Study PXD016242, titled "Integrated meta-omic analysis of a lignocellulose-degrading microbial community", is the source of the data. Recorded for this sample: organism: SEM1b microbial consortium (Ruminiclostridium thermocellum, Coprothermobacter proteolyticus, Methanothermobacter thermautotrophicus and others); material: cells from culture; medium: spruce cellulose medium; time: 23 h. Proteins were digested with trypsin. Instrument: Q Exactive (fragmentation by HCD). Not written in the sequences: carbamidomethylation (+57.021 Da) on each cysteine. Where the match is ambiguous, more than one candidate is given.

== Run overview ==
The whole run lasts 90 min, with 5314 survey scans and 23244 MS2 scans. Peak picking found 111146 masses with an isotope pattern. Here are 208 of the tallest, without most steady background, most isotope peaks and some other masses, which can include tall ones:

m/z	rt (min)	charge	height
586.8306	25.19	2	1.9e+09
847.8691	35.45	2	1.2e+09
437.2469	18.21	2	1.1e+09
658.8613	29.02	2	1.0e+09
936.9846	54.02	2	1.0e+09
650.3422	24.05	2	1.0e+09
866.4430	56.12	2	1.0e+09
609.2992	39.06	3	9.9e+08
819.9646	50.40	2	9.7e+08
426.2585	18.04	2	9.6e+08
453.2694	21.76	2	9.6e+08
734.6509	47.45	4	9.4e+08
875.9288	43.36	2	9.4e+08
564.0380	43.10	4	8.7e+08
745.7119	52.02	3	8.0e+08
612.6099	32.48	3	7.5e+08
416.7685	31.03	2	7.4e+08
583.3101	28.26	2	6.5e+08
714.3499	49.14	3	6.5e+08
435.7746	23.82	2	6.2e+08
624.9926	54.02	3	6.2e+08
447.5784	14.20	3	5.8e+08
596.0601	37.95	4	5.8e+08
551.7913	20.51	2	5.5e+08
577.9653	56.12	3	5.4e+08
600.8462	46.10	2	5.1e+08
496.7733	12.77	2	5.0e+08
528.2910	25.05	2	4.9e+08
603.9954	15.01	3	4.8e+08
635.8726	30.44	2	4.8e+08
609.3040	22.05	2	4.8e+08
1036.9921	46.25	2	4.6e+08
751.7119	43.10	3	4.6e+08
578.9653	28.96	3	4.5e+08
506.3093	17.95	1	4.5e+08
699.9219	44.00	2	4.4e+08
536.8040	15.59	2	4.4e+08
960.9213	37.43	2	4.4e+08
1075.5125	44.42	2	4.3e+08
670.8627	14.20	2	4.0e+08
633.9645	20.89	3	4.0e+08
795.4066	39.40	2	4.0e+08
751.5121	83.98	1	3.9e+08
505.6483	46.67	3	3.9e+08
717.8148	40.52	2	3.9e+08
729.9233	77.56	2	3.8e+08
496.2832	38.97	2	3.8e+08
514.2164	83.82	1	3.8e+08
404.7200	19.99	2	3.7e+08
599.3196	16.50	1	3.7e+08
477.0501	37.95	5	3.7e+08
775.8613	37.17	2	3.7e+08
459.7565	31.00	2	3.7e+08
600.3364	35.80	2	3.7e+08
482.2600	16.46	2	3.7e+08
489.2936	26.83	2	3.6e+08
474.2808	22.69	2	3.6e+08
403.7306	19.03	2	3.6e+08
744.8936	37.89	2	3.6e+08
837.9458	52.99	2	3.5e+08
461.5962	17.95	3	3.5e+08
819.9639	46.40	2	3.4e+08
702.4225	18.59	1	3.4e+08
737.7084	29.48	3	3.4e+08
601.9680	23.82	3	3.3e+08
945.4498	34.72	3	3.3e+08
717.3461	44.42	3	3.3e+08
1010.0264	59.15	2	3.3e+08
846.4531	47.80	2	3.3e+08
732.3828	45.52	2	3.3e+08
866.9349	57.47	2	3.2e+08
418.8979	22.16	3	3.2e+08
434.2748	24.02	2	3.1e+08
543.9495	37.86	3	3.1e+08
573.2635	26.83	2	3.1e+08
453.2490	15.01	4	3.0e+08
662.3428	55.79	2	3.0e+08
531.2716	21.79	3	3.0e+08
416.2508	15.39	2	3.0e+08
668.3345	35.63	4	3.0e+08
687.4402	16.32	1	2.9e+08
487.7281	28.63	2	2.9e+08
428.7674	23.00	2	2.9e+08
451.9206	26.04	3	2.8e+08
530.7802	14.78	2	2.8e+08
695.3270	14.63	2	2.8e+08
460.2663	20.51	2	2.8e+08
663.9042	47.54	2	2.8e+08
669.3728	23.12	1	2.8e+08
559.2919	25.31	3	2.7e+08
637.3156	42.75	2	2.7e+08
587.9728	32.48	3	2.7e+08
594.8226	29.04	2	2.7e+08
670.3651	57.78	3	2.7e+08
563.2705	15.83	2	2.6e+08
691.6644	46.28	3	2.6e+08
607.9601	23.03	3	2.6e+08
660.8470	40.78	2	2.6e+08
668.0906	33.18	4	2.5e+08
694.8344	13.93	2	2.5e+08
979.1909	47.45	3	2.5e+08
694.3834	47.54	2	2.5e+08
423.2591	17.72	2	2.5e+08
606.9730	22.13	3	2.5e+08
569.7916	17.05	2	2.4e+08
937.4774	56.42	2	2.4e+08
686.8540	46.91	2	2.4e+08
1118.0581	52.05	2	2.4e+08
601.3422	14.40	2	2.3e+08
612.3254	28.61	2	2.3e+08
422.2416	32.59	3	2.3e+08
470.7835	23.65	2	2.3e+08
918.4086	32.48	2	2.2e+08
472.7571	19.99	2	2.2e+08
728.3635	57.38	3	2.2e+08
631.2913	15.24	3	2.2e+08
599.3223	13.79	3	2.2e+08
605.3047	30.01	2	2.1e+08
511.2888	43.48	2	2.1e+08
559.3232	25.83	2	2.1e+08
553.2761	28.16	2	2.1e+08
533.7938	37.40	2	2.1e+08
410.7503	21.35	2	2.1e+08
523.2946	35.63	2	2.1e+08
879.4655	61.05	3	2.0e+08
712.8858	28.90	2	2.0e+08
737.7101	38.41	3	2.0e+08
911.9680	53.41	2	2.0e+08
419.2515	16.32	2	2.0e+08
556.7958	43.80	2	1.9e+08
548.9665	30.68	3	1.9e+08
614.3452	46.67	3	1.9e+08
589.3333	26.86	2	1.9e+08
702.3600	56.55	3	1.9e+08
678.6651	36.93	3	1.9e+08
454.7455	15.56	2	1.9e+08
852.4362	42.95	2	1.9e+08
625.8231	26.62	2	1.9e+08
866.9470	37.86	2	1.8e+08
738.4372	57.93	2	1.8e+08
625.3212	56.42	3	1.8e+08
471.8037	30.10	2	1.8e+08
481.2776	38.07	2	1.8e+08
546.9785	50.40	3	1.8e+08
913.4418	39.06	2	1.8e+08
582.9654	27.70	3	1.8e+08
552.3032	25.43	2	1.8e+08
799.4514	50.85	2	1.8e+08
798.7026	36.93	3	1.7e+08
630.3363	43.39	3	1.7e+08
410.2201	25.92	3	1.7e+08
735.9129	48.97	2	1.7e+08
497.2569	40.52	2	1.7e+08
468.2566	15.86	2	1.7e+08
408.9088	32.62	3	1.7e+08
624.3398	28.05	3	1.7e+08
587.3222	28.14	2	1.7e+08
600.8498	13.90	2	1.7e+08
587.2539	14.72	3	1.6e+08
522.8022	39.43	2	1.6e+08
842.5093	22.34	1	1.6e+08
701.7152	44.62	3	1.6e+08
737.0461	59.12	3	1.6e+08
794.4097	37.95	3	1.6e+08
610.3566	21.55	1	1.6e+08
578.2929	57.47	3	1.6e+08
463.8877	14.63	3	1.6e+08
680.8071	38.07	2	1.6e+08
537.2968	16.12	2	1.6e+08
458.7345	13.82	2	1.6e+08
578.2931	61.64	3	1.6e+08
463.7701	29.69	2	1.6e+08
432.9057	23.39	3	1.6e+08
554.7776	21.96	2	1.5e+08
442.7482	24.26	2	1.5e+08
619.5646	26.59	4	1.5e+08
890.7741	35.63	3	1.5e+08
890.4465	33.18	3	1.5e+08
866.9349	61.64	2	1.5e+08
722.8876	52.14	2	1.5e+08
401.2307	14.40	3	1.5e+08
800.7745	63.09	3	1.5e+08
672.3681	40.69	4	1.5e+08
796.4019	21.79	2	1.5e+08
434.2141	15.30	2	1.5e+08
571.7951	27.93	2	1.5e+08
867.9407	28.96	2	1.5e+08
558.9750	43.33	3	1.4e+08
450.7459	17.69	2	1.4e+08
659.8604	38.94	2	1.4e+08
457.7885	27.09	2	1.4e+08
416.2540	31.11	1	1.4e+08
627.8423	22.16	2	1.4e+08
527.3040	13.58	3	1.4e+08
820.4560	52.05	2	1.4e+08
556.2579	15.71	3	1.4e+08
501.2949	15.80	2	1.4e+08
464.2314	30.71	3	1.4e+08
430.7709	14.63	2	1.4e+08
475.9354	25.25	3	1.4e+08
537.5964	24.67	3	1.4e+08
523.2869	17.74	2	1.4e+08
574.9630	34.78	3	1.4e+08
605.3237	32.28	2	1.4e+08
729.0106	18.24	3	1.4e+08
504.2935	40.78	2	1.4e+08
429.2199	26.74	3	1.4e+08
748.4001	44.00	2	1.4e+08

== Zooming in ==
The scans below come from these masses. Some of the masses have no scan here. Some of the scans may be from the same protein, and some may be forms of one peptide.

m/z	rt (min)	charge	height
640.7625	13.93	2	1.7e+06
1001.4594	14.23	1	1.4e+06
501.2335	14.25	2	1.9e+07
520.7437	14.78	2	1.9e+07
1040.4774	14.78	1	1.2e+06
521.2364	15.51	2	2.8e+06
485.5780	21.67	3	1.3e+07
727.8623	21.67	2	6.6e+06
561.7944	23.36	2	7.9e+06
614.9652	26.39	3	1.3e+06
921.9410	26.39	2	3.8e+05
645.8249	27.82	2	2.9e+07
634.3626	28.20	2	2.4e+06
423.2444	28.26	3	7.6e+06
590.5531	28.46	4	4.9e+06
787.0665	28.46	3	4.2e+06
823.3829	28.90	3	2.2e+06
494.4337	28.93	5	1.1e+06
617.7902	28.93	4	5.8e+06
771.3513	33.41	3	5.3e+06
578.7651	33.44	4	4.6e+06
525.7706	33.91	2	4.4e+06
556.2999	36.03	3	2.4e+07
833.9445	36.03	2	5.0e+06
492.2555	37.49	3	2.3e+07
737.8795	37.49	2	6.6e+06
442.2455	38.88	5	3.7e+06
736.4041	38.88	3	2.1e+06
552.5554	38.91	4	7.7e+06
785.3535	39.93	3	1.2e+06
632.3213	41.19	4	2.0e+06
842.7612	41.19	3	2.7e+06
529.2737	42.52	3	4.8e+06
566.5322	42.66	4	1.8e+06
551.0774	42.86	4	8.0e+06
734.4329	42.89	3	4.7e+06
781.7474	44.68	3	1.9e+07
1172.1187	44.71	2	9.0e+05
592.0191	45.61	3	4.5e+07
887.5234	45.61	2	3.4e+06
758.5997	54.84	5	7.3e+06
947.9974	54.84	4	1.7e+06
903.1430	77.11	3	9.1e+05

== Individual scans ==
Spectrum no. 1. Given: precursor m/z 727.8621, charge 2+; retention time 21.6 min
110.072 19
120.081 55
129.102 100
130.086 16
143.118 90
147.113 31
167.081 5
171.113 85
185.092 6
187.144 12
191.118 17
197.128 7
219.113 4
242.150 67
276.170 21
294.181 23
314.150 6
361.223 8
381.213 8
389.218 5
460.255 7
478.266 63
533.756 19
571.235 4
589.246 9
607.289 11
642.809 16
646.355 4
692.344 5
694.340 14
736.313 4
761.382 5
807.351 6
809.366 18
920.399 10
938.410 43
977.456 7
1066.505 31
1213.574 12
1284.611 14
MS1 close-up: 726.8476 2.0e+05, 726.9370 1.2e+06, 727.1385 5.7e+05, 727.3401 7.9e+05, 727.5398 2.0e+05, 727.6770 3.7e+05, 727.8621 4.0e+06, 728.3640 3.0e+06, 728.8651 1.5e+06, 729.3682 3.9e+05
Assignments:
| m/z | ion |
|---|---|
| 147.11 | y1 +K |
| 294.18 | y2 +F |
| 381.21 | y3 +S |
| 478.27 | y4 +P |
| 694.34 | y6 +SE |
| 809.37 | y7 +D |
| 938.41 | y8 +E |
| 1066.51 | y9 +K |
| 533.76 | y9++ |
| 1213.57 | y10 +F |
| 607.29 | y10++ |
| 1284.61 | y11 +A |
| 642.81 | y11++ |
| 692.34 | y12++ +V |
| 171.11 | b2 +AV |
| 242.15 | b3 +A |
| 389.22 | b4 +F |
| 646.36 | b6 +KE |
| 761.38 | b7 +D |
| 977.46 | b9 +SE |
| 129.10 | y1-H2O |
| 130.09 | y1-NH3 |
| 276.17 | y2-H2O |
| 460.26 | y4-H2O |
| 920.40 | y8-H2O |
| 143.12 | a2 |
| 361.22 | a4 |
| 167.08 | internal-PS-H2O |
| 185.09 | internal-PS |
| 191.12 | internal-AF-CO |
| 219.11 | internal-AF |
| 120.08 | Imm-F |
Putative peptide: AVAFKEDSEPSFK
Conf.: confident
Protein: Serine hydroxymethyltransferase (glyA, B5Y8G6, Coprothermobacter proteolyticus)

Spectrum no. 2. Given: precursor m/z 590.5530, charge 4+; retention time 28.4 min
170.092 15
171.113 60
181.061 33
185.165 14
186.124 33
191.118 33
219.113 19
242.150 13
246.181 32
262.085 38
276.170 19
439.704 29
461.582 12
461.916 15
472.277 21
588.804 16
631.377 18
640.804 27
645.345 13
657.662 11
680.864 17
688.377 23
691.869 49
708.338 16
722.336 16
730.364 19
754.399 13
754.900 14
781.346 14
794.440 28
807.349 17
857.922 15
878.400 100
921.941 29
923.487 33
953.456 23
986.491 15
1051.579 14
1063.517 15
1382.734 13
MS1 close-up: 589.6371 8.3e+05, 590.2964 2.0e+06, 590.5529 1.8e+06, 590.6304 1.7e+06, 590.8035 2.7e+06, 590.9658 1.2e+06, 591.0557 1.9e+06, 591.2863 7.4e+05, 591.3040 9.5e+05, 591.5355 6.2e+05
Relative to scan 1, this peptide measures about 904.47 Da heavier. The peaks in common include scan 1's b2 and b3. Shifted by that mass: scan 1's y1 to 1051.58 (y9 here), y4 to 1382.73 (y12 here).
Assignments:
| m/z | ion |
|---|---|
| 246.18 | y2 +VK |
| 631.38 | y6 |
| 794.44 | y7 +Y |
| 923.49 | y8 +E |
| 1051.58 | y9 +K |
| 1382.73 | y12 +PSF |
| 691.87 | y12++ |
| 461.58 | y12+++ |
| 921.94 | y16++ |
| 657.66 | y17+++ +K |
| 730.36 | y19+++ +AF |
| 171.11 | b2 +AV |
| 242.15 | b3 +A |
| 461.92 | y12+++ isotope |
Putative peptide: AVAFKEDSEPSFKEYSAQVVK
Conf.: confident
Protein: Serine hydroxymethyltransferase (glyA, B5Y8G6, Coprothermobacter proteolyticus)

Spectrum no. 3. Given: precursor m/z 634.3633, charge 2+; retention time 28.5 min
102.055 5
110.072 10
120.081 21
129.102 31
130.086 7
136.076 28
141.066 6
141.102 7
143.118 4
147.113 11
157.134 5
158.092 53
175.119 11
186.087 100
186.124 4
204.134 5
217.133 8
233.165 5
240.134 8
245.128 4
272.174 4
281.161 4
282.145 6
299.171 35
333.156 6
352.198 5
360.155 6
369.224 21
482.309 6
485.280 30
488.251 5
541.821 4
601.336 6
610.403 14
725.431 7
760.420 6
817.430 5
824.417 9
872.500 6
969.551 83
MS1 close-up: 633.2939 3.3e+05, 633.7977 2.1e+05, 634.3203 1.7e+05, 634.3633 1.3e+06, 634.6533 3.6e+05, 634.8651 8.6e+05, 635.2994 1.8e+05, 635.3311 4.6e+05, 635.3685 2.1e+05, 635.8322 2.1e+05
Assignments:
| m/z | ion |
|---|---|
| 175.12 | y1 +R |
| 272.17 | y2 +P |
| 369.22 | y3 +P |
| 482.31 | y4 +L |
| 610.40 | y5 +K |
| 725.43 | y6 +D |
| 872.50 | y7 +F |
| 969.55 | y8 +P |
| 485.28 | y8++ |
| 541.82 | y9++ +I |
| 186.09 | b2 +NA |
| 299.17 | b3 +I |
| 352.20 | y3-NH3 |
| 281.16 | b3-H2O |
| 282.15 | b3-NH3 |
| 158.09 | a2 |
| 217.13 | internal-PF-CO |
| 245.13 | internal-PF |
| 360.16 | internal-PFD |
| 488.25 | internal-PFDK |
| 601.34 | internal-PFDKL |
| 120.08 | Imm-F |
Putative peptide: NAIPFDKLPPR
Conf.: confident
Protein: Serine hydroxymethyltransferase (glyA, B5Y8G6, Coprothermobacter proteolyticus)

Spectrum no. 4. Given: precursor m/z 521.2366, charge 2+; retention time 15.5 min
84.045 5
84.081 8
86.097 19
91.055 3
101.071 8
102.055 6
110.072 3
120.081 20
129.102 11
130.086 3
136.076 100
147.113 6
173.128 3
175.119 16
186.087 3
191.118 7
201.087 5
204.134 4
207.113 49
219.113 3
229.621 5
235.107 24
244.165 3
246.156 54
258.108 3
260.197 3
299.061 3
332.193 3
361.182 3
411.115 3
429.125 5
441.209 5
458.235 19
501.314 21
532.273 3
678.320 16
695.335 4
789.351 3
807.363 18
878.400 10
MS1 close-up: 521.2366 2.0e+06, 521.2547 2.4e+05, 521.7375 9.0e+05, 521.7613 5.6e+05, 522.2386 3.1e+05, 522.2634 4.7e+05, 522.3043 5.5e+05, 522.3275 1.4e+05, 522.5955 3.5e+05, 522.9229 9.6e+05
Assignments:
| m/z | ion |
|---|---|
| 175.12 | y1 +R |
| 246.16 | y2 +A |
| 361.18 | y3 +N[Deamidated] |
| 458.24 | y4 +P |
| 229.62 | y4++ |
| 678.32 | y6 +GY |
| 807.36 | y7 +E |
| 878.40 | y8 +A |
| 235.11 | b2 +YA |
| 441.21 | y4-NH3 |
| 789.35 | y7-H2O |
| 207.11 | a2 |
| 201.09 | internal-AE |
| 258.11 | internal-AEG |
| 84.05 | Imm-E-H2O |
| 102.06 | Imm-E |
| 136.08 | Imm-Y |
Putative peptide: YAEGYPN[Deamidated]AR
Conf.: confident
Protein: Serine hydroxymethyltransferase (glyA, B5Y8G6, Coprothermobacter proteolyticus)

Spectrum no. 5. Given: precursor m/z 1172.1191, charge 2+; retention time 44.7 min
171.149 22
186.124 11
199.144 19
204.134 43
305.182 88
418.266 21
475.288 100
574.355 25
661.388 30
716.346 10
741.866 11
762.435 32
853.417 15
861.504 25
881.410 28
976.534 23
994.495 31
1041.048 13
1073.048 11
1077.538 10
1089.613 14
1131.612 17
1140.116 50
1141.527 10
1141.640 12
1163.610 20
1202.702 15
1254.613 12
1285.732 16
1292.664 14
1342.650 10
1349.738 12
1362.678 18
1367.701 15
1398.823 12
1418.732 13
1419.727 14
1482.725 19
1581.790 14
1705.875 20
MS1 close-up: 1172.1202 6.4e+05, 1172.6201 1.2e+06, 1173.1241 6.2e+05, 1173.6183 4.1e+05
Assignments:
| m/z | ion |
|---|---|
| 204.13 | y2 +GK |
| 305.18 | y3 +T |
| 418.27 | y4 +L |
| 475.29 | y5 +G |
| 574.36 | y6 +V |
| 661.39 | y7 +S |
| 762.44 | y8 +T |
| 861.50 | y9 +V |
| 976.53 | y10 +D |
| 1089.61 | y11 +L |
| 1202.70 | y12 +L |
| 1349.74 | y13 +M[Oxidation] |
| 1073.05 | y21++ |
| 199.14 | b2 +VV |
| 881.41 | b9 |
| 994.50 | b10 +L |
| 1141.53 | b11 +M[Oxidation] |
| 1254.61 | b12 +L |
| 1367.70 | b13 +L |
| 1482.73 | b14 +D |
| 741.87 | b14++ |
| 1581.79 | b15 +V |
| 186.12 | y2-H2O |
| 1285.73 | y13-CH4SO |
| 1398.82 | y14-CH4SO |
| 1041.05 | y21-CH4SO++ |
| 1077.54 | b11-CH4SO |
| 1418.73 | b14-CH4SO |
| 1705.88 | b17-CH4SO |
| 171.15 | a2 |
| 853.42 | a9 |
| 1140.12 | precursor-CH4SO++ |
| 1163.61 | precursor-NH3++ |
| 1419.73 | b14-CH4SO isotope |
Putative peptide: VVTGGTDNHLM[Oxidation]LLDVTSVGLTGK
Conf.: confident
Protein: Serine hydroxymethyltransferase (glyA, B5Y8G6, Coprothermobacter proteolyticus)

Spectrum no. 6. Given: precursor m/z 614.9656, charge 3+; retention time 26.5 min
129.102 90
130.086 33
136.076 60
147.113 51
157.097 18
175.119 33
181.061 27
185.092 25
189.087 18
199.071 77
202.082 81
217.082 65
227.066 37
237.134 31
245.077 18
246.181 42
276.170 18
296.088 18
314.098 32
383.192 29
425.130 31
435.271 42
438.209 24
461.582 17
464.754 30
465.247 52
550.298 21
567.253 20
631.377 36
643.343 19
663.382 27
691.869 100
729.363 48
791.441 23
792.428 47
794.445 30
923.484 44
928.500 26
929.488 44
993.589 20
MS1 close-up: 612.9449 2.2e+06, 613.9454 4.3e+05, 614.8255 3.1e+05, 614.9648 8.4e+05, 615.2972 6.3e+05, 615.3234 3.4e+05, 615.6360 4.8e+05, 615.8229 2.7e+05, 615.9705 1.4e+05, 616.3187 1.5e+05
Relative to scan 2, this peptide measures about 516.31 Da lighter. The peaks in common include scan 2's y2, y6, y7, y8 and y12++.
Assignments:
| m/z | ion |
|---|---|
| 147.11 | y1 +K |
| 246.18 | y2 +V |
| 631.38 | y6 |
| 794.45 | y7 +Y |
| 923.48 | y8 +E |
| 643.34 | y11++ +SFK |
| 691.87 | y12++ +P |
| 245.08 | b2 +ED |
| 129.10 | y1-H2O |
| 130.09 | y1-NH3 |
| 227.07 | b2-H2O |
| 314.10 | b3-H2O |
| 217.08 | a2 |
| 136.08 | Imm-Y |
Putative peptide: EDSEPSFKEYSAQVVK
Conf.: confident
Protein: Serine hydroxymethyltransferase (glyA, B5Y8G6, Coprothermobacter proteolyticus)

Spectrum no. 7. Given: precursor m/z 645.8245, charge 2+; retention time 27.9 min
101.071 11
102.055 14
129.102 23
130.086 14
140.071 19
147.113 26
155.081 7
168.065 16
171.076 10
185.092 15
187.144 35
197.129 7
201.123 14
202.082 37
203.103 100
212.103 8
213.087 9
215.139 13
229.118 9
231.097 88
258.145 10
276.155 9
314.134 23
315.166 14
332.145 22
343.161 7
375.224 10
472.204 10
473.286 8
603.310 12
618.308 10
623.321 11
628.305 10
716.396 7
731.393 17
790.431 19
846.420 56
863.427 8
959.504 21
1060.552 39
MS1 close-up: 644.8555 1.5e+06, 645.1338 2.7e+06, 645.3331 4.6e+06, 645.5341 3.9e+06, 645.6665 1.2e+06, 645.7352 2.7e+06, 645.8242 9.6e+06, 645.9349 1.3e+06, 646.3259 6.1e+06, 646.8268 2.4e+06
Assignments:
| m/z | ion |
|---|---|
| 147.11 | y1 +K |
| 276.16 | y2 +E |
| 375.22 | y3 +V |
| 618.31 | y5 +NE |
| 731.39 | y6 +L |
| 846.42 | y7 +D |
| 959.50 | y8 +I |
| 1060.55 | y9 +T |
| 231.10 | b2 +TE |
| 332.15 | b3 +T |
| 129.10 | y1-H2O |
| 130.09 | y1-NH3 |
| 258.15 | y2-H2O |
| 213.09 | b2-H2O |
| 314.13 | b3-H2O |
| 203.10 | a2 |
| 187.14 | internal-TI-CO |
| 197.13 | internal-TI-H2O |
| 201.12 | internal-ID-CO |
| 215.14 | internal-TI |
| 229.12 | internal-ID |
| 343.16 | internal-DLN |
| 472.20 | internal-DLNE |
| 102.06 | Imm-E |
Putative peptide: TETIDLNEVEK
Conf.: confident
Protein: Serine hydroxymethyltransferase (glyA, B5Y8G6, Coprothermobacter proteolyticus)

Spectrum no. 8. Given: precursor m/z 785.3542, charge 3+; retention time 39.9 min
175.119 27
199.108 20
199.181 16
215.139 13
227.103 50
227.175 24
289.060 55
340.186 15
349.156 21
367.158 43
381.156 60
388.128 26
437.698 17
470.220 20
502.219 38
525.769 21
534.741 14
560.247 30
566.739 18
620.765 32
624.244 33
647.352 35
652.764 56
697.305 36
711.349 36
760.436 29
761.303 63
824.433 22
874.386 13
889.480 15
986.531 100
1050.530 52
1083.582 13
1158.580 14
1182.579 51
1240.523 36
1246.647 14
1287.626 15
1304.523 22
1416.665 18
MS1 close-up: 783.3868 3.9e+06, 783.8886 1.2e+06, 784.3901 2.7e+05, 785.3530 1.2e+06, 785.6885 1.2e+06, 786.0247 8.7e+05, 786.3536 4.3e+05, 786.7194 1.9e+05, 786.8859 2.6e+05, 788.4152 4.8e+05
Assignments:
| m/z | ion |
|---|---|
| 175.12 | y1 +R |
| 711.35 | y5 |
| 824.43 | y6 +I |
| 1050.53 | y8 +PE |
| 525.77 | y8++ |
| 624.24 | b4 |
| 761.30 | b5 +H |
| 381.16 | b5++ |
| 874.39 | b6 +I |
| 437.70 | b6++ |
| 502.22 | b7++ +E |
| 566.74 | b8++ +E |
| 1304.52 | b10 +GD |
| 652.76 | b10++ |
| 647.35 | y5-CH4SO |
| 760.44 | y6-CH4SO |
| 889.48 | y7-CH4SO |
| 986.53 | y8-CH4SO |
| 1158.58 | y10-CH4SO |
| 1287.63 | y11-CH4SO |
| 1416.67 | y12-CH4SO |
| 560.25 | b4-CH4SO |
| 697.31 | b5-CH4SO |
| 1240.52 | b10-CH4SO |
| 340.19 | internal-PEI |
Putative peptide: [Acetyl]-M[Oxidation]RYDHIEEGDPEIFELM[Oxidation]R
Conf.: confident
Protein: Serine hydroxymethyltransferase (glyA, B5Y8G6, Coprothermobacter proteolyticus)

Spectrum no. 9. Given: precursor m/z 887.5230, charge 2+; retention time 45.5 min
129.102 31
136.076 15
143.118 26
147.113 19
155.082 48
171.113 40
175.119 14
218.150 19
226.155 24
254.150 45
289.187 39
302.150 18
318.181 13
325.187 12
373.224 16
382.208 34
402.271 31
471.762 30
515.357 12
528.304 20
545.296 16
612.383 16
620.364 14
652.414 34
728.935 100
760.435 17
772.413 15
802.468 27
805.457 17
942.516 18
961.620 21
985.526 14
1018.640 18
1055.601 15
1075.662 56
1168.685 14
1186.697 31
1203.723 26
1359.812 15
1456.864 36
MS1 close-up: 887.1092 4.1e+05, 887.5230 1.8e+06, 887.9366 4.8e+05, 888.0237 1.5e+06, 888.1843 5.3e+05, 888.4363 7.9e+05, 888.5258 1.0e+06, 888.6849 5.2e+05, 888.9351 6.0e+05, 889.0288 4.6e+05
Assignments:
| m/z | ion |
|---|---|
| 147.11 | y1 +K |
| 218.15 | y2 +A |
| 289.19 | y3 +A |
| 402.27 | y4 +I |
| 515.36 | y5 +I |
| 652.41 | y6 +H |
| 961.62 | y9 +PLV |
| 1018.64 | y10 +G |
| 1075.66 | y11 +G |
| 1203.72 | y12 +Q |
| 1359.81 | y14 +GV |
| 1456.86 | y15 +P |
| 728.94 | y15++ |
| 802.47 | y16++ +F |
| 171.11 | b2 +AV |
| 318.18 | b3 +F |
| 129.10 | y1-H2O |
| 1186.70 | y12-NH3 |
| 805.46 | b17-H2O++ |
| 143.12 | a2 |
| 155.08 | internal-PG |
| 254.15 | internal-PGV |
| 302.15 | internal-FPG |
| 325.19 | internal-GGPL |
| 382.21 | internal-PGVQ |
Putative peptide: AVFPGVQGGPLVHIIAAK
Conf.: confident
Protein: Serine hydroxymethyltransferase (glyA, B5Y8G6, Coprothermobacter proteolyticus)

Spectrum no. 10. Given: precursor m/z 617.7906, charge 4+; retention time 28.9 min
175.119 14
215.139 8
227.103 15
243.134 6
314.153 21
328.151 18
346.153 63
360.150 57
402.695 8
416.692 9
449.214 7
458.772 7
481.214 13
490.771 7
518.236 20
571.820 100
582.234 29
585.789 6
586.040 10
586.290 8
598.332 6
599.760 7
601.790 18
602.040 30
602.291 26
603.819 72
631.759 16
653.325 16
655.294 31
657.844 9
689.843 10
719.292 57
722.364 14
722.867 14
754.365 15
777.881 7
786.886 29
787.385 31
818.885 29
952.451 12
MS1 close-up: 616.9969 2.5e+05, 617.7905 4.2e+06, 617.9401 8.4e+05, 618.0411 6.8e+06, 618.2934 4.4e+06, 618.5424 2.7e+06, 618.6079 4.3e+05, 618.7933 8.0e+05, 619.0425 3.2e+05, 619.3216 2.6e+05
Assignments:
| m/z | ion |
|---|---|
| 175.12 | y1 +R |
| 490.77 | y7++ |
| 603.82 | y9++ +PE |
| 689.84 | y11++ +GD |
| 754.37 | y12++ +E |
| 818.89 | y13++ +E |
| 582.23 | b4 |
| 719.29 | b5 +H |
| 360.15 | b5++ |
| 416.69 | b6++ +I |
| 481.21 | b7++ +E |
| 631.76 | b10++ +EGD |
| 458.77 | y7-CH4SO++ |
| 571.82 | y9-CH4SO++ |
| 657.84 | y11-CH4SO++ |
| 722.36 | y12-CH4SO++ |
| 786.89 | y13-CH4SO++ |
| 518.24 | b4-CH4SO |
| 655.29 | b5-CH4SO |
| 601.79 | precursor-CH4SO++++ |
| 602.04 | precursor-CH4SO++++ isotope |
| 602.29 | precursor-CH4SO++++ 2nd isotope |
| 722.87 | y12-CH4SO++ isotope |
| 787.39 | y13-CH4SO++ isotope |
Putative peptide: M[Oxidation]RYDHIEEGDPEIFELM[Oxidation]RR
Conf.: fairly confident
Protein: Serine hydroxymethyltransferase (glyA, B5Y8G6, Coprothermobacter proteolyticus)

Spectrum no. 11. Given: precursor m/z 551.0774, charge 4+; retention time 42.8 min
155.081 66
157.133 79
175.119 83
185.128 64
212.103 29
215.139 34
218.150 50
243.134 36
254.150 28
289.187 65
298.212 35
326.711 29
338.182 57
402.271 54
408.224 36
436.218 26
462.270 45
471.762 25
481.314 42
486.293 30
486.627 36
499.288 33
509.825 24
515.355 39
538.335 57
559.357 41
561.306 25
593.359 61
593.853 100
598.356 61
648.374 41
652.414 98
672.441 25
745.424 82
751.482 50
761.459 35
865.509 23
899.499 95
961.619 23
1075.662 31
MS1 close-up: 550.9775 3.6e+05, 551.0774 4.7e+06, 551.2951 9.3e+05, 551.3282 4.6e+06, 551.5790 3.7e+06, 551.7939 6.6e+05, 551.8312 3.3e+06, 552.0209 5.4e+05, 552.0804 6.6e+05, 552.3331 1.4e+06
Compared with scan 9, this peptide measures about 427.25 Da heavier. Recurring here: scan 9's y2, y3, y4, y5, y6, y9 and y11. Moved by the same mass: that scan's b2 to 598.36 (b6 here), b3 to 745.42 (b7 here).
Assignments:
| m/z | ion |
|---|---|
| 218.15 | y2 +AK |
| 289.19 | y3 +A |
| 402.27 | y4 +I |
| 515.36 | y5 +I |
| 652.41 | y6 +H |
| 326.71 | y6++ |
| 751.48 | y7 +V |
| 961.62 | y9 +PL |
| 481.31 | y9++ |
| 509.83 | y10++ +G |
| 1075.66 | y11 +G |
| 538.34 | y11++ |
| 486.29 | y15+++ |
| 185.13 | b2 +AI |
| 499.29 | b5 +DKA |
| 598.36 | b6 +V |
| 745.42 | b7 +F |
| 899.50 | b9 +PG |
| 593.85 | y12-NH3++ |
| 157.13 | a2 |
| 155.08 | internal-PG |
| 212.10 | internal-GGP |
| 254.15 | internal-PGV |
| 298.21 | internal-IIA |
| 486.63 | y15+++ isotope |
Putative peptide: AIDKAVFPGVQGGPLVHIIAAK
Conf.: confident
Protein: Serine hydroxymethyltransferase (glyA, B5Y8G6, Coprothermobacter proteolyticus)

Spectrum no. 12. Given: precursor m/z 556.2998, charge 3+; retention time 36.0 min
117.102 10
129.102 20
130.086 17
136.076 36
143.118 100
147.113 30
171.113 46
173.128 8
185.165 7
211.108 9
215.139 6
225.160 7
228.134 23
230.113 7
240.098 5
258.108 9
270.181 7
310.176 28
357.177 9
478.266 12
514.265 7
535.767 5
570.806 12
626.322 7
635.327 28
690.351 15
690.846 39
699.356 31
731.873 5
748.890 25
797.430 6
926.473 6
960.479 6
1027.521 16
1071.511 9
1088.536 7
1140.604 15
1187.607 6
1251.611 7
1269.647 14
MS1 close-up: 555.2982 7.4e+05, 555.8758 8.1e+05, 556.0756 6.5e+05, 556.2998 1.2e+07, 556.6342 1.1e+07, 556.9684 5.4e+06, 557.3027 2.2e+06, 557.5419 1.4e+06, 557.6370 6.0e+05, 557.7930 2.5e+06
Assignments:
| m/z | ion |
|---|---|
| 147.11 | y1 +K |
| 310.18 | y2 +Y |
| 478.27 | y4 +PA |
| 797.43 | y6 +RY |
| 926.47 | y7 +E |
| 1027.52 | y8 +T |
| 514.27 | y8++ |
| 1140.60 | y9 +L |
| 570.81 | y9++ |
| 1269.65 | y10 +E |
| 635.33 | y10++ |
| 699.36 | y11++ +Q |
| 748.89 | y12++ +V |
| 171.11 | b2 +GL |
| 270.18 | b3 +V |
| 129.10 | y1-H2O |
| 130.09 | y1-NH3 |
| 626.32 | y10-H2O++ |
| 690.35 | y11-H2O++ |
| 690.85 | y11-NH3++ |
| 143.12 | a2 |
| 215.14 | internal-LT |
| 228.13 | internal-VQ |
| 230.11 | internal-QE-CO |
| 240.10 | internal-QE-H2O |
| 258.11 | internal-QE |
| 357.18 | internal-VQE |
| 136.08 | Imm-Y |
Putative peptide: GLVQELTERYPAYK
Conf.: confident
Protein: Serine hydroxymethyltransferase (glyA, B5Y8G6, Coprothermobacter proteolyticus)

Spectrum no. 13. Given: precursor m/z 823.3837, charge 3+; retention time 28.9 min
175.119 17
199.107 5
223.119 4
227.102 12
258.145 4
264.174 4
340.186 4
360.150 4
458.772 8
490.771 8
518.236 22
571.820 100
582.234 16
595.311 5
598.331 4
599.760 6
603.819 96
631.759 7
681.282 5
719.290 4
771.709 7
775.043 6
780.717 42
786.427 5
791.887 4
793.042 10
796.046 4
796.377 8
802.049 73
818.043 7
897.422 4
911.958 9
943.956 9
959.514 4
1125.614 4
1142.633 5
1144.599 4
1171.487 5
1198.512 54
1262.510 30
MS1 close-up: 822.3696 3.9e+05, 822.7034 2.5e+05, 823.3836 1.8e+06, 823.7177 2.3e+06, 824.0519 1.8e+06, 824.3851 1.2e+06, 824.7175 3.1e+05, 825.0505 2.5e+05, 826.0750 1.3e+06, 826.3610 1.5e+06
The same neutral mass as scan 10, at another charge and at about the same time. Recurring here: scan 10's b4, b5, b5++, b10++, y1, y7++ and y9++.
Assignments:
| m/z | ion |
|---|---|
| 175.12 | y1 +R |
| 490.77 | y7++ |
| 603.82 | y9++ +PE |
| 943.96 | y15++ |
| 582.23 | b4 |
| 719.29 | b5 +H |
| 360.15 | b5++ |
| 1262.51 | b10 |
| 631.76 | b10++ |
| 458.77 | y7-CH4SO++ |
| 1142.63 | y9-CH4SO |
| 571.82 | y9-CH4SO++ |
| 595.31 | y9-NH3++ |
| 911.96 | y15-CH4SO++ |
| 518.24 | b4-CH4SO |
| 897.42 | b7-CH4SO |
| 1198.51 | b10-CH4SO |
| 802.05 | precursor-CH4SO+++ |
| 340.19 | internal-PEI |
Putative peptide: M[Oxidation]RYDHIEEGDPEIFELM[Oxidation]RR
Conf.: fairly confident
Protein: Serine hydroxymethyltransferase (glyA, B5Y8G6, Coprothermobacter proteolyticus)

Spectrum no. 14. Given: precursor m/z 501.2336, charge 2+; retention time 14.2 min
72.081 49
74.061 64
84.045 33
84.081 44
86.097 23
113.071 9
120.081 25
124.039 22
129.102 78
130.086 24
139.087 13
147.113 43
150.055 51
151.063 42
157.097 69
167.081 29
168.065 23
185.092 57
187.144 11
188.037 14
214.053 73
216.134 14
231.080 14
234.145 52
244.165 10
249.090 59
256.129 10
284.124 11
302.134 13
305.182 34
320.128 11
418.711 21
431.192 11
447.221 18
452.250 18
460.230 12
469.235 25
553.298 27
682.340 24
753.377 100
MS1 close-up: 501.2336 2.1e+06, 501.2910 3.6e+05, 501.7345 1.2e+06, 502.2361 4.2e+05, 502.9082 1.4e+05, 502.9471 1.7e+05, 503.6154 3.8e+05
Assignments:
| m/z | ion |
|---|---|
| 147.11 | y1 +K |
| 234.15 | y2 +S |
| 305.18 | y3 +A |
| 452.25 | y4 +F |
| 553.30 | y5 +T |
| 682.34 | y6 +E |
| 753.38 | y7 +A |
| 249.09 | b2 +TM[Oxidation] |
| 320.13 | b3 +A |
| 129.10 | y1-H2O |
| 130.09 | y1-NH3 |
| 216.13 | y2-H2O |
| 185.09 | b2-CH4SO |
| 231.08 | b2-H2O |
| 256.13 | b3-CH4SO |
| 74.06 | a1 |
| 469.24 | precursor-CH4SO++ |
| 284.12 | internal-AET-H2O |
| 302.13 | internal-AET |
| 84.05 | Imm-E-H2O |
| 84.08 | Imm-K-NH3 |
| 120.08 | Imm-F |
Putative peptide: TM[Oxidation]AETFASK
Conf.: confident
Protein: Serine hydroxymethyltransferase (glyA, B5Y8G6, Coprothermobacter proteolyticus)

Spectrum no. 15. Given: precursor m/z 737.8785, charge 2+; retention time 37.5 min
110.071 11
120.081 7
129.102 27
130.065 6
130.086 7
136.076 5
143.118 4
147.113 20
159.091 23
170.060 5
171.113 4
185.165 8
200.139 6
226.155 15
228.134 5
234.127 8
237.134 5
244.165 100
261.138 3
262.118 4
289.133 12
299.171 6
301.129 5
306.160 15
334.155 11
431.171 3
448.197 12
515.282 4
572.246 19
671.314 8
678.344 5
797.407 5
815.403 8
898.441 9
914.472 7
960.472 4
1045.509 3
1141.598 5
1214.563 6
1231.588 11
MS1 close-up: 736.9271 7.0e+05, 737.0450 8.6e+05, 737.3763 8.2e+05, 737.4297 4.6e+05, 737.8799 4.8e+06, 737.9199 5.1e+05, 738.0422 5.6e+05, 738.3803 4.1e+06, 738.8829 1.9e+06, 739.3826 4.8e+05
Assignments:
| m/z | ion |
|---|---|
| 147.11 | y1 +K |
| 244.17 | y2 +P |
| 515.28 | y5 +GVD |
| 678.34 | y6 +Y |
| 815.40 | y7 +H |
| 914.47 | y8 +V |
| 1141.60 | y10 +NI |
| 334.16 | b2 +WF |
| 448.20 | b3 +N |
| 797.41 | b6 +IVH |
| 960.47 | b7 +Y |
| 1231.59 | b10 +GVD |
| 129.10 | y1-H2O |
| 130.09 | y1-NH3 |
| 226.16 | y2-H2O |
| 431.17 | b3-NH3 |
| 1214.56 | b10-NH3 |
| 306.16 | a2 |
| 200.14 | internal-NI-CO |
| 228.13 | internal-NI |
| 237.13 | internal-VH |
| 262.12 | internal-FN |
| 301.13 | internal-HY |
| 110.07 | Imm-H |
| 120.08 | Imm-F |
| 136.08 | Imm-Y |
| 159.09 | Imm-W |
Putative peptide: WFNIVHYGVDPK
Conf.: confident
Protein: Serine hydroxymethyltransferase (glyA, B5Y8G6, Coprothermobacter proteolyticus)

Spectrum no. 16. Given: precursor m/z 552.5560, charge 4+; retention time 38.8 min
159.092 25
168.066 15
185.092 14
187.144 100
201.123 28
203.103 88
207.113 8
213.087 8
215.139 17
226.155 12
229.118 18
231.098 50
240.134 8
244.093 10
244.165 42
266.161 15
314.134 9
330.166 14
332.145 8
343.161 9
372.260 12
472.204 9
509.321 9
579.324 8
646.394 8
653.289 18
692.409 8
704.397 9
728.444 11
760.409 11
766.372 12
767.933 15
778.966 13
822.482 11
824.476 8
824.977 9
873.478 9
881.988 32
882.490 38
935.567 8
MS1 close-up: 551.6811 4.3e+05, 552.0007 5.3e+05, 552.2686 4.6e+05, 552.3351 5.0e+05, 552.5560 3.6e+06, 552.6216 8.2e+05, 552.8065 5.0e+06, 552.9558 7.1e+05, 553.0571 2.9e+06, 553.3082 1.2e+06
Assignments:
| m/z | ion |
|---|---|
| 244.17 | y2 +PK |
| 372.26 | y3 +K |
| 509.32 | y4 +H |
| 822.48 | y7 +ALE |
| 935.57 | y8 +L |
| 646.39 | y11++ +VEK |
| 767.93 | y13++ +NE |
| 824.48 | y14++ +L |
| 881.99 | y15++ +D |
| 231.10 | b2 +TE |
| 332.15 | b3 +T |
| 226.16 | y2-H2O |
| 873.48 | y15-NH3++ |
| 213.09 | b2-H2O |
| 314.13 | b3-H2O |
| 203.10 | a2 |
| 187.14 | internal-TI-CO |
| 201.12 | internal-ID-CO |
| 215.14 | internal-TI |
| 229.12 | internal-ID |
| 244.09 | internal-NE |
| 266.16 | internal-HK |
| 330.17 | internal-TID |
| 343.16 | internal-DLN |
| 472.20 | internal-DLNE |
| 824.98 | y14++ isotope |
| 882.49 | y15++ isotope |
Putative peptide: TETIDLNEVEKLALEHKPK
Conf.: confident
Protein: Serine hydroxymethyltransferase (glyA, B5Y8G6, Coprothermobacter proteolyticus)

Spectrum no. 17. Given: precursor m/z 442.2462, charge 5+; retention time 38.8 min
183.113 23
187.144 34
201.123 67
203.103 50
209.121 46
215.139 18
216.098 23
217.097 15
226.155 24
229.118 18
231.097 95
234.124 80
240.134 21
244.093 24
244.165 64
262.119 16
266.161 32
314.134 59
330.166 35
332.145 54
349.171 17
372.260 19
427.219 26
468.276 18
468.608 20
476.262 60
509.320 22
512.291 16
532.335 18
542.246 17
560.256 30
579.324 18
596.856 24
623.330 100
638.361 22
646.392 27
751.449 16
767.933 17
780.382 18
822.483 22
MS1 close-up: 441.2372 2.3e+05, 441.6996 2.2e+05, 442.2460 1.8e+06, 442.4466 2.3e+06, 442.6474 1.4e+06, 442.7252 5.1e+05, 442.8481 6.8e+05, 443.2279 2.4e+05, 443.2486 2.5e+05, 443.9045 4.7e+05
Same neutral mass as scan 16, in a different charge state and at about the same time. Recurring here: that scan's b2, b3, y2, y3, y4, y7, y11++ and y13++.
Assignments:
| m/z | ion |
|---|---|
| 244.17 | y2 +PK |
| 372.26 | y3 +K |
| 509.32 | y4 +H |
| 638.36 | y5 +E |
| 751.45 | y6 +L |
| 822.48 | y7 +A |
| 532.34 | y9++ +KL |
| 596.86 | y10++ +E |
| 646.39 | y11++ +V |
| 767.93 | y13++ +NE |
| 512.29 | y13+++ |
| 231.10 | b2 +TE |
| 332.15 | b3 +T |
| 560.26 | b5 +ID |
| 226.16 | y2-H2O |
| 314.13 | b3-H2O |
| 427.22 | b4-H2O |
| 542.25 | b5-H2O |
| 203.10 | a2 |
| 187.14 | internal-TI-CO |
| 201.12 | internal-ID-CO |
| 215.14 | internal-TI |
| 216.10 | internal-NE-CO |
| 229.12 | internal-ID |
| 244.09 | internal-NE |
| 266.16 | internal-HK |
| 330.17 | internal-TID |
Putative peptide: TETIDLNEVEKLALEHKPK
Conf.: confident
Protein: Serine hydroxymethyltransferase (glyA, B5Y8G6, Coprothermobacter proteolyticus)

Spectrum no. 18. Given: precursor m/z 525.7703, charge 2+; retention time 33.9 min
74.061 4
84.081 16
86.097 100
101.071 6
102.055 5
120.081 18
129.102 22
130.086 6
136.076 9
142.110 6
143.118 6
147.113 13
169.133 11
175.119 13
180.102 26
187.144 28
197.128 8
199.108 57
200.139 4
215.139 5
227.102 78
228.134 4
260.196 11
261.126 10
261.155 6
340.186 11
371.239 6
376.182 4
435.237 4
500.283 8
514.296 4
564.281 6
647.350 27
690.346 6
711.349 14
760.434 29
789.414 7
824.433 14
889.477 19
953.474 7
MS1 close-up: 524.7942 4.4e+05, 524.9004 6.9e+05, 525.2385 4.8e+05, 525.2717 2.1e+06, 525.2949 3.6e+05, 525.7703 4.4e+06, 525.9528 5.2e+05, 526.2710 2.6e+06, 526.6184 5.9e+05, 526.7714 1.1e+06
Relative to scan 8, this peptide measures about 1303.51 Da lighter. Shared peaks include that scan's y1, y5 and y6.
Assignments:
| m/z | ion |
|---|---|
| 175.12 | y1 +R |
| 435.24 | y3 +LM[Oxidation] |
| 564.28 | y4 +E |
| 711.35 | y5 +F |
| 824.43 | y6 +I |
| 953.47 | y7 +E |
| 227.10 | b2 +PE |
| 340.19 | b3 +I |
| 371.24 | y3-CH4SO |
| 500.28 | y4-CH4SO |
| 647.35 | y5-CH4SO |
| 760.43 | y6-CH4SO |
| 889.48 | y7-CH4SO |
| 199.11 | a2 |
| 261.13 | internal-LM[Oxidation] |
| 86.10 | Imm-L/I |
| 102.06 | Imm-E |
| 120.08 | Imm-F |
Putative peptide: PEIFELM[Oxidation]R
Conf.: confident
Protein: Serine hydroxymethyltransferase (glyA, B5Y8G6, Coprothermobacter proteolyticus)

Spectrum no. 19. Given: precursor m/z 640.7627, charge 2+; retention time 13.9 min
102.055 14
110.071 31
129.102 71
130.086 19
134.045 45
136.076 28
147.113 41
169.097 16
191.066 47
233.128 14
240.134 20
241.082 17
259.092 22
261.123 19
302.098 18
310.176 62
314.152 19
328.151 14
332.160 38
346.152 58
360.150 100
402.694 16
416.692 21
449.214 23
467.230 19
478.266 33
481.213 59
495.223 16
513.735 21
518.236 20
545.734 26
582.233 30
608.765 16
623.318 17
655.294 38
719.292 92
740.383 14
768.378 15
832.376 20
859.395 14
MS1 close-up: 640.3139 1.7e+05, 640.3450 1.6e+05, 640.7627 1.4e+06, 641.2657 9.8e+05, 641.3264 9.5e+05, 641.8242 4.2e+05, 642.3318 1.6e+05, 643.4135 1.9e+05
Relative to scan 13, the neutral mass is about 1187.62 Da lighter. Shared peaks include that scan's b4, b5 and b5++.
Assignments:
| m/z | ion |
|---|---|
| 134.05 | y1 +D |
| 191.07 | y2 +G |
| 582.23 | b4 |
| 719.29 | b5 +H |
| 360.15 | b5++ |
| 832.38 | b6 +I |
| 416.69 | b6++ |
| 481.21 | b7++ +E |
| 545.73 | b8++ +E |
| 302.10 | y3-H2O |
| 518.24 | b4-CH4SO |
| 655.29 | b5-CH4SO |
| 768.38 | b6-CH4SO |
| 608.77 | precursor-CH4SO++ |
| 241.08 | internal-EE-H2O |
| 259.09 | internal-EE |
| 102.06 | Imm-E |
| 110.07 | Imm-H |
| 136.08 | Imm-Y |
Putative peptide: M[Oxidation]RYDHIEEGD
Conf.: confident
Protein: Serine hydroxymethyltransferase (glyA, B5Y8G6, Coprothermobacter proteolyticus)

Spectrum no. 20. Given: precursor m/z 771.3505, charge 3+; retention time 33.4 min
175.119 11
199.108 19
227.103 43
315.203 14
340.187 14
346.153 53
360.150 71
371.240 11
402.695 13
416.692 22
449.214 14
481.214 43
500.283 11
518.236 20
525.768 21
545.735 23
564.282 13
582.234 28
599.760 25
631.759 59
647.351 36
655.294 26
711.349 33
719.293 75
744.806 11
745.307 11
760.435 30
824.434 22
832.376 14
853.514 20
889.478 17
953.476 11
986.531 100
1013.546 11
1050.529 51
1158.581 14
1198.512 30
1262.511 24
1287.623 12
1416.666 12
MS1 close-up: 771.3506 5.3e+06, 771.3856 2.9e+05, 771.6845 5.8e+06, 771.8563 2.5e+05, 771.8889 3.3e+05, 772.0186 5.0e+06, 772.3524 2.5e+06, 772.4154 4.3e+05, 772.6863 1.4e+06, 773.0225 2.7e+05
Compared with scan 8, the neutral mass is about 42.01 Da lighter. The peaks in common include that scan's y1, y5, y6, y8 and y8++. Moved by the same mass, divided by the ion's charge: that scan's b4 to 582.23, b5 to 719.29, b5++ to 360.15, b6 to 832.38, b6++ to 416.69.
Assignments:
| m/z | ion |
|---|---|
| 175.12 | y1 +R |
| 564.28 | y4 +ELM[Oxidation] |
| 711.35 | y5 +F |
| 824.43 | y6 +I |
| 953.48 | y7 +E |
| 1050.53 | y8 +P |
| 525.77 | y8++ |
| 582.23 | b4 |
| 719.29 | b5 +H |
| 360.15 | b5++ |
| 832.38 | b6 +I |
| 416.69 | b6++ |
| 481.21 | b7++ +E |
| 545.74 | b8++ +E |
| 1262.51 | b10 +GD |
| 631.76 | b10++ |
| 744.81 | b12++ +PE |
| 371.24 | y3-CH4SO |
| 500.28 | y4-CH4SO |
| 647.35 | y5-CH4SO |
| 760.44 | y6-CH4SO |
| 889.48 | y7-CH4SO |
| 986.53 | y8-CH4SO |
| 1158.58 | y10-CH4SO |
| 1287.62 | y11-CH4SO |
| 1416.67 | y12-CH4SO |
| 518.24 | b4-CH4SO |
| 655.29 | b5-CH4SO |
| 1198.51 | b10-CH4SO |
| 199.11 | internal-PE-CO |
| 227.10 | internal-PE |
| 340.19 | internal-PEI |
| 745.31 | b12++ isotope |
Putative peptide: M[Oxidation]RYDHIEEGDPEIFELM[Oxidation]R
Conf.: confident
Protein: Serine hydroxymethyltransferase (glyA, B5Y8G6, Coprothermobacter proteolyticus)

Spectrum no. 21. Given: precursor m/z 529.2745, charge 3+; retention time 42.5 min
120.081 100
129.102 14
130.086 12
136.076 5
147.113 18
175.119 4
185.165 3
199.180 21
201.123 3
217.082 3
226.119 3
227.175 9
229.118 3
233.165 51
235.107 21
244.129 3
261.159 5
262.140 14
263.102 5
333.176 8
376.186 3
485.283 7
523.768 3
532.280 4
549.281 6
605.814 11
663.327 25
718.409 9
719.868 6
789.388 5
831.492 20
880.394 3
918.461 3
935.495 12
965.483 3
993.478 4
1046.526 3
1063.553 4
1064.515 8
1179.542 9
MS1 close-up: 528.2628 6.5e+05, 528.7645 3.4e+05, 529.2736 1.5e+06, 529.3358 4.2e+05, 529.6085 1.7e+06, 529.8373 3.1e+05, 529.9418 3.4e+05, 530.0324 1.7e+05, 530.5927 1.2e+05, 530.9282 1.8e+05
Assignments:
| m/z | ion |
|---|---|
| 147.11 | y1 +K |
| 262.14 | y2 +D |
| 333.18 | y3 +A |
| 935.50 | y8 |
| 1063.55 | y9 +Q |
| 532.28 | y9++ |
| 605.81 | y10++ +F |
| 663.33 | y11++ +D |
| 719.87 | y12++ +I |
| 261.16 | b2 +FI |
| 376.19 | b3 +D |
| 129.10 | y1-H2O |
| 130.09 | y1-NH3 |
| 244.13 | y2-H2O |
| 918.46 | y8-NH3 |
| 1046.53 | y9-NH3 |
| 523.77 | y9-NH3++ |
| 233.17 | a2 |
| 201.12 | internal-ID-CO |
| 229.12 | internal-ID |
| 235.11 | internal-DF-CO |
| 263.10 | internal-DF |
| 120.08 | Imm-F |
Putative peptide: FIDFQGFREIADK
Conf.: confident
Protein: Serine hydroxymethyltransferase (glyA, B5Y8G6, Coprothermobacter proteolyticus)

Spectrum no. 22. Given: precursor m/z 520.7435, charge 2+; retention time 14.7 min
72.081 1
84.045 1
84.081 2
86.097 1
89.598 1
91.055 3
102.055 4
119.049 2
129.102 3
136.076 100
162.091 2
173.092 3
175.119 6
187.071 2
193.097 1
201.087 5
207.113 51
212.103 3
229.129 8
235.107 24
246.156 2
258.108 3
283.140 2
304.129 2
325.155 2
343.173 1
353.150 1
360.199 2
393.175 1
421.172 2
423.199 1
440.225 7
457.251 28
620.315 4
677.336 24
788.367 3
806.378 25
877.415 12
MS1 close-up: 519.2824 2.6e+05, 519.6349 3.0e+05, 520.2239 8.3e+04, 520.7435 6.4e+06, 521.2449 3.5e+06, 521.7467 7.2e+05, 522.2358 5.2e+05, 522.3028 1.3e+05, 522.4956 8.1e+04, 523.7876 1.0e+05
Compared with scan 4, the neutral mass is about 0.99 Da lighter. The peaks in common include that scan's b2, y1 and y2. Shifted by that mass, divided by the ion's charge: scan 4's y3 to 360.20, y4 to 457.25, y4++ to 229.13, y6 to 677.34, y7 to 806.38.
Assignments:
| m/z | ion |
|---|---|
| 175.12 | y1 +R |
| 246.16 | y2 +A |
| 360.20 | y3 +N |
| 457.25 | y4 +P |
| 229.13 | y4++ |
| 620.32 | y5 +Y |
| 677.34 | y6 +G |
| 806.38 | y7 +E |
| 877.42 | y8 +A |
| 235.11 | b2 +YA |
| 421.17 | b4 +EG |
| 343.17 | y3-NH3 |
| 440.23 | y4-NH3 |
| 788.37 | y7-H2O |
| 207.11 | a2 |
| 393.18 | a4 |
| 173.09 | internal-AE-CO |
| 187.07 | internal-EG |
| 201.09 | internal-AE |
| 212.10 | internal-PN |
| 258.11 | internal-AEG |
| 283.14 | internal-PNA |
| 84.05 | Imm-E-H2O |
| 102.06 | Imm-E |
| 136.08 | Imm-Y |
Putative peptide: YAEGYPNAR
Conf.: confident
Protein: Serine hydroxymethyltransferase (glyA, B5Y8G6, Coprothermobacter proteolyticus)

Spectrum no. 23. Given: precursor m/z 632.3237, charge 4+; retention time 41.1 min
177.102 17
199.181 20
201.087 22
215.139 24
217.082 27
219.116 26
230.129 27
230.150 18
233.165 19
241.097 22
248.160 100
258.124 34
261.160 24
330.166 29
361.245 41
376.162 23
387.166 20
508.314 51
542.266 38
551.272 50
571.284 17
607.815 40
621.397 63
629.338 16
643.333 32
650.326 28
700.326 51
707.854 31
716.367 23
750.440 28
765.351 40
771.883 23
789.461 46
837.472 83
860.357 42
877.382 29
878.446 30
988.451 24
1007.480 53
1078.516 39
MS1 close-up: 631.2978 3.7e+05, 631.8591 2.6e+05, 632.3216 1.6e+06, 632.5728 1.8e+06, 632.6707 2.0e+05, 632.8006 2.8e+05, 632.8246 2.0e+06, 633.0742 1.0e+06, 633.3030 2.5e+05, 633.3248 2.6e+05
Assignments:
| m/z | ion |
|---|---|
| 248.16 | y2 +TK |
| 361.25 | y3 +I |
| 508.31 | y4 +F |
| 621.40 | y5 +L |
| 750.44 | y6 +E |
| 837.47 | y7 +S |
| 571.28 | b5 |
| 700.33 | b6 +E |
| 860.36 | b7 +C |
| 988.45 | b8 +K |
| 551.27 | b9++ +L |
| 607.82 | b10++ +L |
| 643.33 | b11++ +A |
| 707.85 | b12++ +E |
| 771.88 | b13++ +Q |
| 230.15 | y2-H2O |
| 542.27 | b9-H2O++ |
| 201.09 | internal-AE |
| 215.14 | internal-IT |
| 217.08 | internal-SE |
| 233.17 | internal-LF-CO |
| 261.16 | internal-LF |
| 330.17 | internal-SEL |
Putative peptide: GLRDEECKLLAEQM[Oxidation]SELFITK
Conf.: confident
Protein: Serine hydroxymethyltransferase (glyA, B5Y8G6, Coprothermobacter proteolyticus)

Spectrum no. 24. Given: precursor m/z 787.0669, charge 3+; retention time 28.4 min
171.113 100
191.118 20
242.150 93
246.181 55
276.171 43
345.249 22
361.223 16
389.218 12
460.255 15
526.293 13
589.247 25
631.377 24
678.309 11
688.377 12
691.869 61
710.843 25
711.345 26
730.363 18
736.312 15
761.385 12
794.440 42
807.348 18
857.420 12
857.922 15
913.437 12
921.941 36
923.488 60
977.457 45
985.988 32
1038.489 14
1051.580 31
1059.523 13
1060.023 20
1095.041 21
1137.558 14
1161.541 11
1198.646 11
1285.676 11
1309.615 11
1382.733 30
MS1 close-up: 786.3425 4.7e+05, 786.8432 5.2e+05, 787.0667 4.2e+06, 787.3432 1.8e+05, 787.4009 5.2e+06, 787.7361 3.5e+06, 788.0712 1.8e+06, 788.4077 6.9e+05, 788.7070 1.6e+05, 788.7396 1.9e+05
The same neutral mass as scan 2, in a different charge state and at about the same time. The peaks in common include scan 2's y6, y7, y8, y9, y12, y12++, y16++ and y19+++.
Assignments:
| m/z | ion |
|---|---|
| 246.18 | y2 +VK |
| 345.25 | y3 +V |
| 631.38 | y6 +SAQ |
| 794.44 | y7 +Y |
| 923.49 | y8 +E |
| 1051.58 | y9 +K |
| 526.29 | y9++ |
| 1198.65 | y10 +F |
| 1285.68 | y11 +S |
| 1382.73 | y12 +P |
| 691.87 | y12++ |
| 857.42 | y15++ +DSE |
| 921.94 | y16++ +E |
| 985.99 | y17++ +K |
| 1059.52 | y18++ +F |
| 1095.04 | y19++ +A |
| 730.36 | y19+++ |
| 171.11 | b2 +AV |
| 242.15 | b3 +A |
| 389.22 | b4 +F |
| 761.39 | b7 +KED |
| 977.46 | b9 +SE |
| 1161.54 | b11 +PS |
| 361.22 | a4 |
| 276.17 | internal-FK |
| 460.26 | internal-PSFK |
| 857.92 | y15++ isotope |
| 1060.02 | y18++ isotope |
Putative peptide: AVAFKEDSEPSFKEYSAQVVK
Conf.: confident
Protein: Serine hydroxymethyltransferase (glyA, B5Y8G6, Coprothermobacter proteolyticus)

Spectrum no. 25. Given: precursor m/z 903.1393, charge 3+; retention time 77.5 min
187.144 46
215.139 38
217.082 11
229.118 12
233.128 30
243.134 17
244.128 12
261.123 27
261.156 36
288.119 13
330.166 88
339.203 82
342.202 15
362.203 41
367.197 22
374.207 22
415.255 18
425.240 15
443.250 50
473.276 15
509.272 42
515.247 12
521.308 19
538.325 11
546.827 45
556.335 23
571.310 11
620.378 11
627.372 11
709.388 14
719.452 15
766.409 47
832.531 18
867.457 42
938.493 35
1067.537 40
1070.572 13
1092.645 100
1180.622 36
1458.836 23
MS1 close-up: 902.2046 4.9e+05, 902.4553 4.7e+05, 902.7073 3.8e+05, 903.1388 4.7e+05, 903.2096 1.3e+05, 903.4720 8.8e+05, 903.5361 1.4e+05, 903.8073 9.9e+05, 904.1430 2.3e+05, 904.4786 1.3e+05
Assignments:
| m/z | ion |
|---|---|
| 261.16 | y2 +NK |
| 362.20 | y3 +T |
| 509.27 | y4 +F |
| 709.39 | y6 +SI |
| 766.41 | y7 +G |
| 867.46 | y8 +T |
| 938.49 | y9 +A |
| 1067.54 | y10 +E |
| 1180.62 | y11 +L |
| 215.14 | b2 +TL |
| 330.17 | b3 +D |
| 443.25 | b4 +L |
| 556.34 | b5 +I |
| 627.37 | b6 +A |
| 1070.57 | b10 |
| 244.13 | y2-NH3 |
| 425.24 | b4-H2O |
| 538.33 | b5-H2O |
| 187.14 | a2 |
| 415.26 | a4 |
| 217.08 | internal-SE |
| 229.12 | internal-LD |
| 243.13 | internal-LE |
| 288.12 | internal-ASE |
| 342.20 | internal-LDL |
Putative peptide: TLDLIASENLASEAVLEATGSIFTNK
Conf.: confident
Protein: Serine hydroxymethyltransferase (glyA, B5Y8G6, Coprothermobacter proteolyticus)

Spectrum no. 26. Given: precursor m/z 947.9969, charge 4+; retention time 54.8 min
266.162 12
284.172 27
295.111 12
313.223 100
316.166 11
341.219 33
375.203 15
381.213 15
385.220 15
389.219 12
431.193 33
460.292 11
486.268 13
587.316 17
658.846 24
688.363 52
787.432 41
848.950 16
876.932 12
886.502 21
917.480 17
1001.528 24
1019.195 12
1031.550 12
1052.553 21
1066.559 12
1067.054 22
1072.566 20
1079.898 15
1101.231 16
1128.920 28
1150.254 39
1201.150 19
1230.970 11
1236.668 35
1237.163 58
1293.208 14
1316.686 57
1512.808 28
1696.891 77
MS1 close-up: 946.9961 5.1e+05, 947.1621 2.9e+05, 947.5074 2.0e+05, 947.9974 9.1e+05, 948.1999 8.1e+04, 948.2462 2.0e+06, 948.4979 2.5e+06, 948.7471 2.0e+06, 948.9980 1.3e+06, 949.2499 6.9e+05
Assignments:
| m/z | ion |
|---|---|
| 284.17 | y2 +HK |
| 385.22 | y3 +T |
| 486.27 | y4 +T |
| 587.32 | y5 +T |
| 688.36 | y6 +T |
| 787.43 | y7 +V |
| 886.50 | y8 +V |
| 1001.53 | y9 +D |
| 1072.57 | y10 +A |
| 1316.69 | y12 +PF |
| 658.85 | y12++ |
| 1512.81 | y14 +PV |
| 1696.89 | y16 +PS |
| 848.95 | y16++ |
| 917.48 | y17++ +H |
| 1066.56 | y21++ |
| 1201.15 | y24++ +GLV |
| 1236.67 | y25++ +A |
| 1293.21 | y26++ +I |
| 1019.20 | y30+++ |
| 1101.23 | y32+++ +M[Oxidation]V |
| 1150.25 | y33+++ +F |
| 341.22 | b4 |
| 266.16 | y2-H2O |
| 313.22 | a4 |
| 295.11 | internal-FM[Oxidation] |
| 316.17 | internal-PFA |
| 381.21 | internal-PSPV |
| 389.22 | internal-GAIF |
| 431.19 | internal-PFAD |
| 1067.05 | y21++ isotope |
| 1237.16 | y25++ isotope |
Putative peptide: VGAIFM[Oxidation]VDM[Oxidation]AHIAGLVAAGVHPSPVPFADVVTTTTHK
Conf.: confident
Protein: Serine hydroxymethyltransferase (glyA, B5Y8G6, Coprothermobacter proteolyticus)

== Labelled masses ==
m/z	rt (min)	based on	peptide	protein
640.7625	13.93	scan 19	M[Oxidation]RYDHIEEGD	glyA
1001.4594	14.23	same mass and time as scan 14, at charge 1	TM[Oxidation]AETFASK	glyA
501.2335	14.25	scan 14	TM[Oxidation]AETFASK	glyA
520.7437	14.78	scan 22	YAEGYPNAR	glyA
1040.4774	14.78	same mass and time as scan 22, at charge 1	YAEGYPNAR	glyA
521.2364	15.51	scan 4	YAEGYPN[Deamidated]AR	glyA
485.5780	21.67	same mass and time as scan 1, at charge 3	AVAFKEDSEPSFK	glyA
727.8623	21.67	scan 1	AVAFKEDSEPSFK	glyA
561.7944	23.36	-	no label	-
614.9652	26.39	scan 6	EDSEPSFKEYSAQVVK	glyA
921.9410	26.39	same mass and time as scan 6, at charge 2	EDSEPSFKEYSAQVVK	glyA
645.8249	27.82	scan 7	TETIDLNEVEK	glyA
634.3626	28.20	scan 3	NAIPFDKLPPR	glyA
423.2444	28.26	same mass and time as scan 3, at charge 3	NAIPFDKLPPR	glyA
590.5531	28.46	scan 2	AVAFKEDSEPSFKEYSAQVVK	glyA
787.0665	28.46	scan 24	AVAFKEDSEPSFKEYSAQVVK	glyA
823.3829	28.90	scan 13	M[Oxidation]RYDHIEEGDPEIFELM[Oxidation]RR	glyA
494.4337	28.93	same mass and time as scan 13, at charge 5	M[Oxidation]RYDHIEEGDPEIFELM[Oxidation]RR	glyA
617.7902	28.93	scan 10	M[Oxidation]RYDHIEEGDPEIFELM[Oxidation]RR	glyA
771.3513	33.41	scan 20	M[Oxidation]RYDHIEEGDPEIFELM[Oxidation]R	glyA
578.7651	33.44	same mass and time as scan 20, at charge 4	M[Oxidation]RYDHIEEGDPEIFELM[Oxidation]R	glyA
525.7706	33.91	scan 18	PEIFELM[Oxidation]R	glyA
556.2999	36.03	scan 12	GLVQELTERYPAYK	glyA
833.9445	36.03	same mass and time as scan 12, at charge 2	GLVQELTERYPAYK	glyA
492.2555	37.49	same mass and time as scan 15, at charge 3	WFNIVHYGVDPK	glyA
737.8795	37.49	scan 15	WFNIVHYGVDPK	glyA
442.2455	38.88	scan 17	TETIDLNEVEKLALEHKPK	glyA
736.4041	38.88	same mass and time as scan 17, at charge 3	TETIDLNEVEKLALEHKPK	glyA
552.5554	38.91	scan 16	TETIDLNEVEKLALEHKPK	glyA
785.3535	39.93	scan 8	[Acetyl]-M[Oxidation]RYDHIEEGDPEIFELM[Oxidation]R	glyA
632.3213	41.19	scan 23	GLRDEECKLLAEQM[Oxidation]SELFITK	glyA
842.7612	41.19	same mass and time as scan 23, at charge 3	GLRDEECKLLAEQM[Oxidation]SELFITK	glyA
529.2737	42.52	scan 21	FIDFQGFREIADK	glyA
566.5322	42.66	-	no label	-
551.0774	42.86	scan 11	AIDKAVFPGVQGGPLVHIIAAK	glyA
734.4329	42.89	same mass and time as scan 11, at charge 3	AIDKAVFPGVQGGPLVHIIAAK	glyA
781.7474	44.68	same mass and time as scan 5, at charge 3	VVTGGTDNHLM[Oxidation]LLDVTSVGLTGK	glyA
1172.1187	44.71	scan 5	VVTGGTDNHLM[Oxidation]LLDVTSVGLTGK	glyA
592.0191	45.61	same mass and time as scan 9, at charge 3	AVFPGVQGGPLVHIIAAK	glyA
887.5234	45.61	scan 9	AVFPGVQGGPLVHIIAAK	glyA
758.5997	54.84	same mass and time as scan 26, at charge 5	VGAIFM[Oxidation]VDM[Oxidation]AHIAGLVAAGVHPSPVPFADVVTTTTHK	glyA
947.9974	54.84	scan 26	VGAIFM[Oxidation]VDM[Oxidation]AHIAGLVAAGVHPSPVPFADVVTTTTHK	glyA
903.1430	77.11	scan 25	TLDLIASENLASEAVLEATGSIFTNK	glyA

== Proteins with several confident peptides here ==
- Scans 1, 2, 3, 4, 5, 6, 7, 8, 9, 10, 11, 12, 13, 14, 15, 16, 17, 18, 19, 20, 21, 22, 23, 24, 25 and 26: 21 peptides of Serine hydroxymethyltransferase (glyA, B5Y8G6, Coprothermobacter proteolyticus). These scans cover residues 1-19, 27-61, 137-167, 179-228, 247-289, 293-301, 305-327, 343-353, 369-389 and 399-412 of its 415 residues.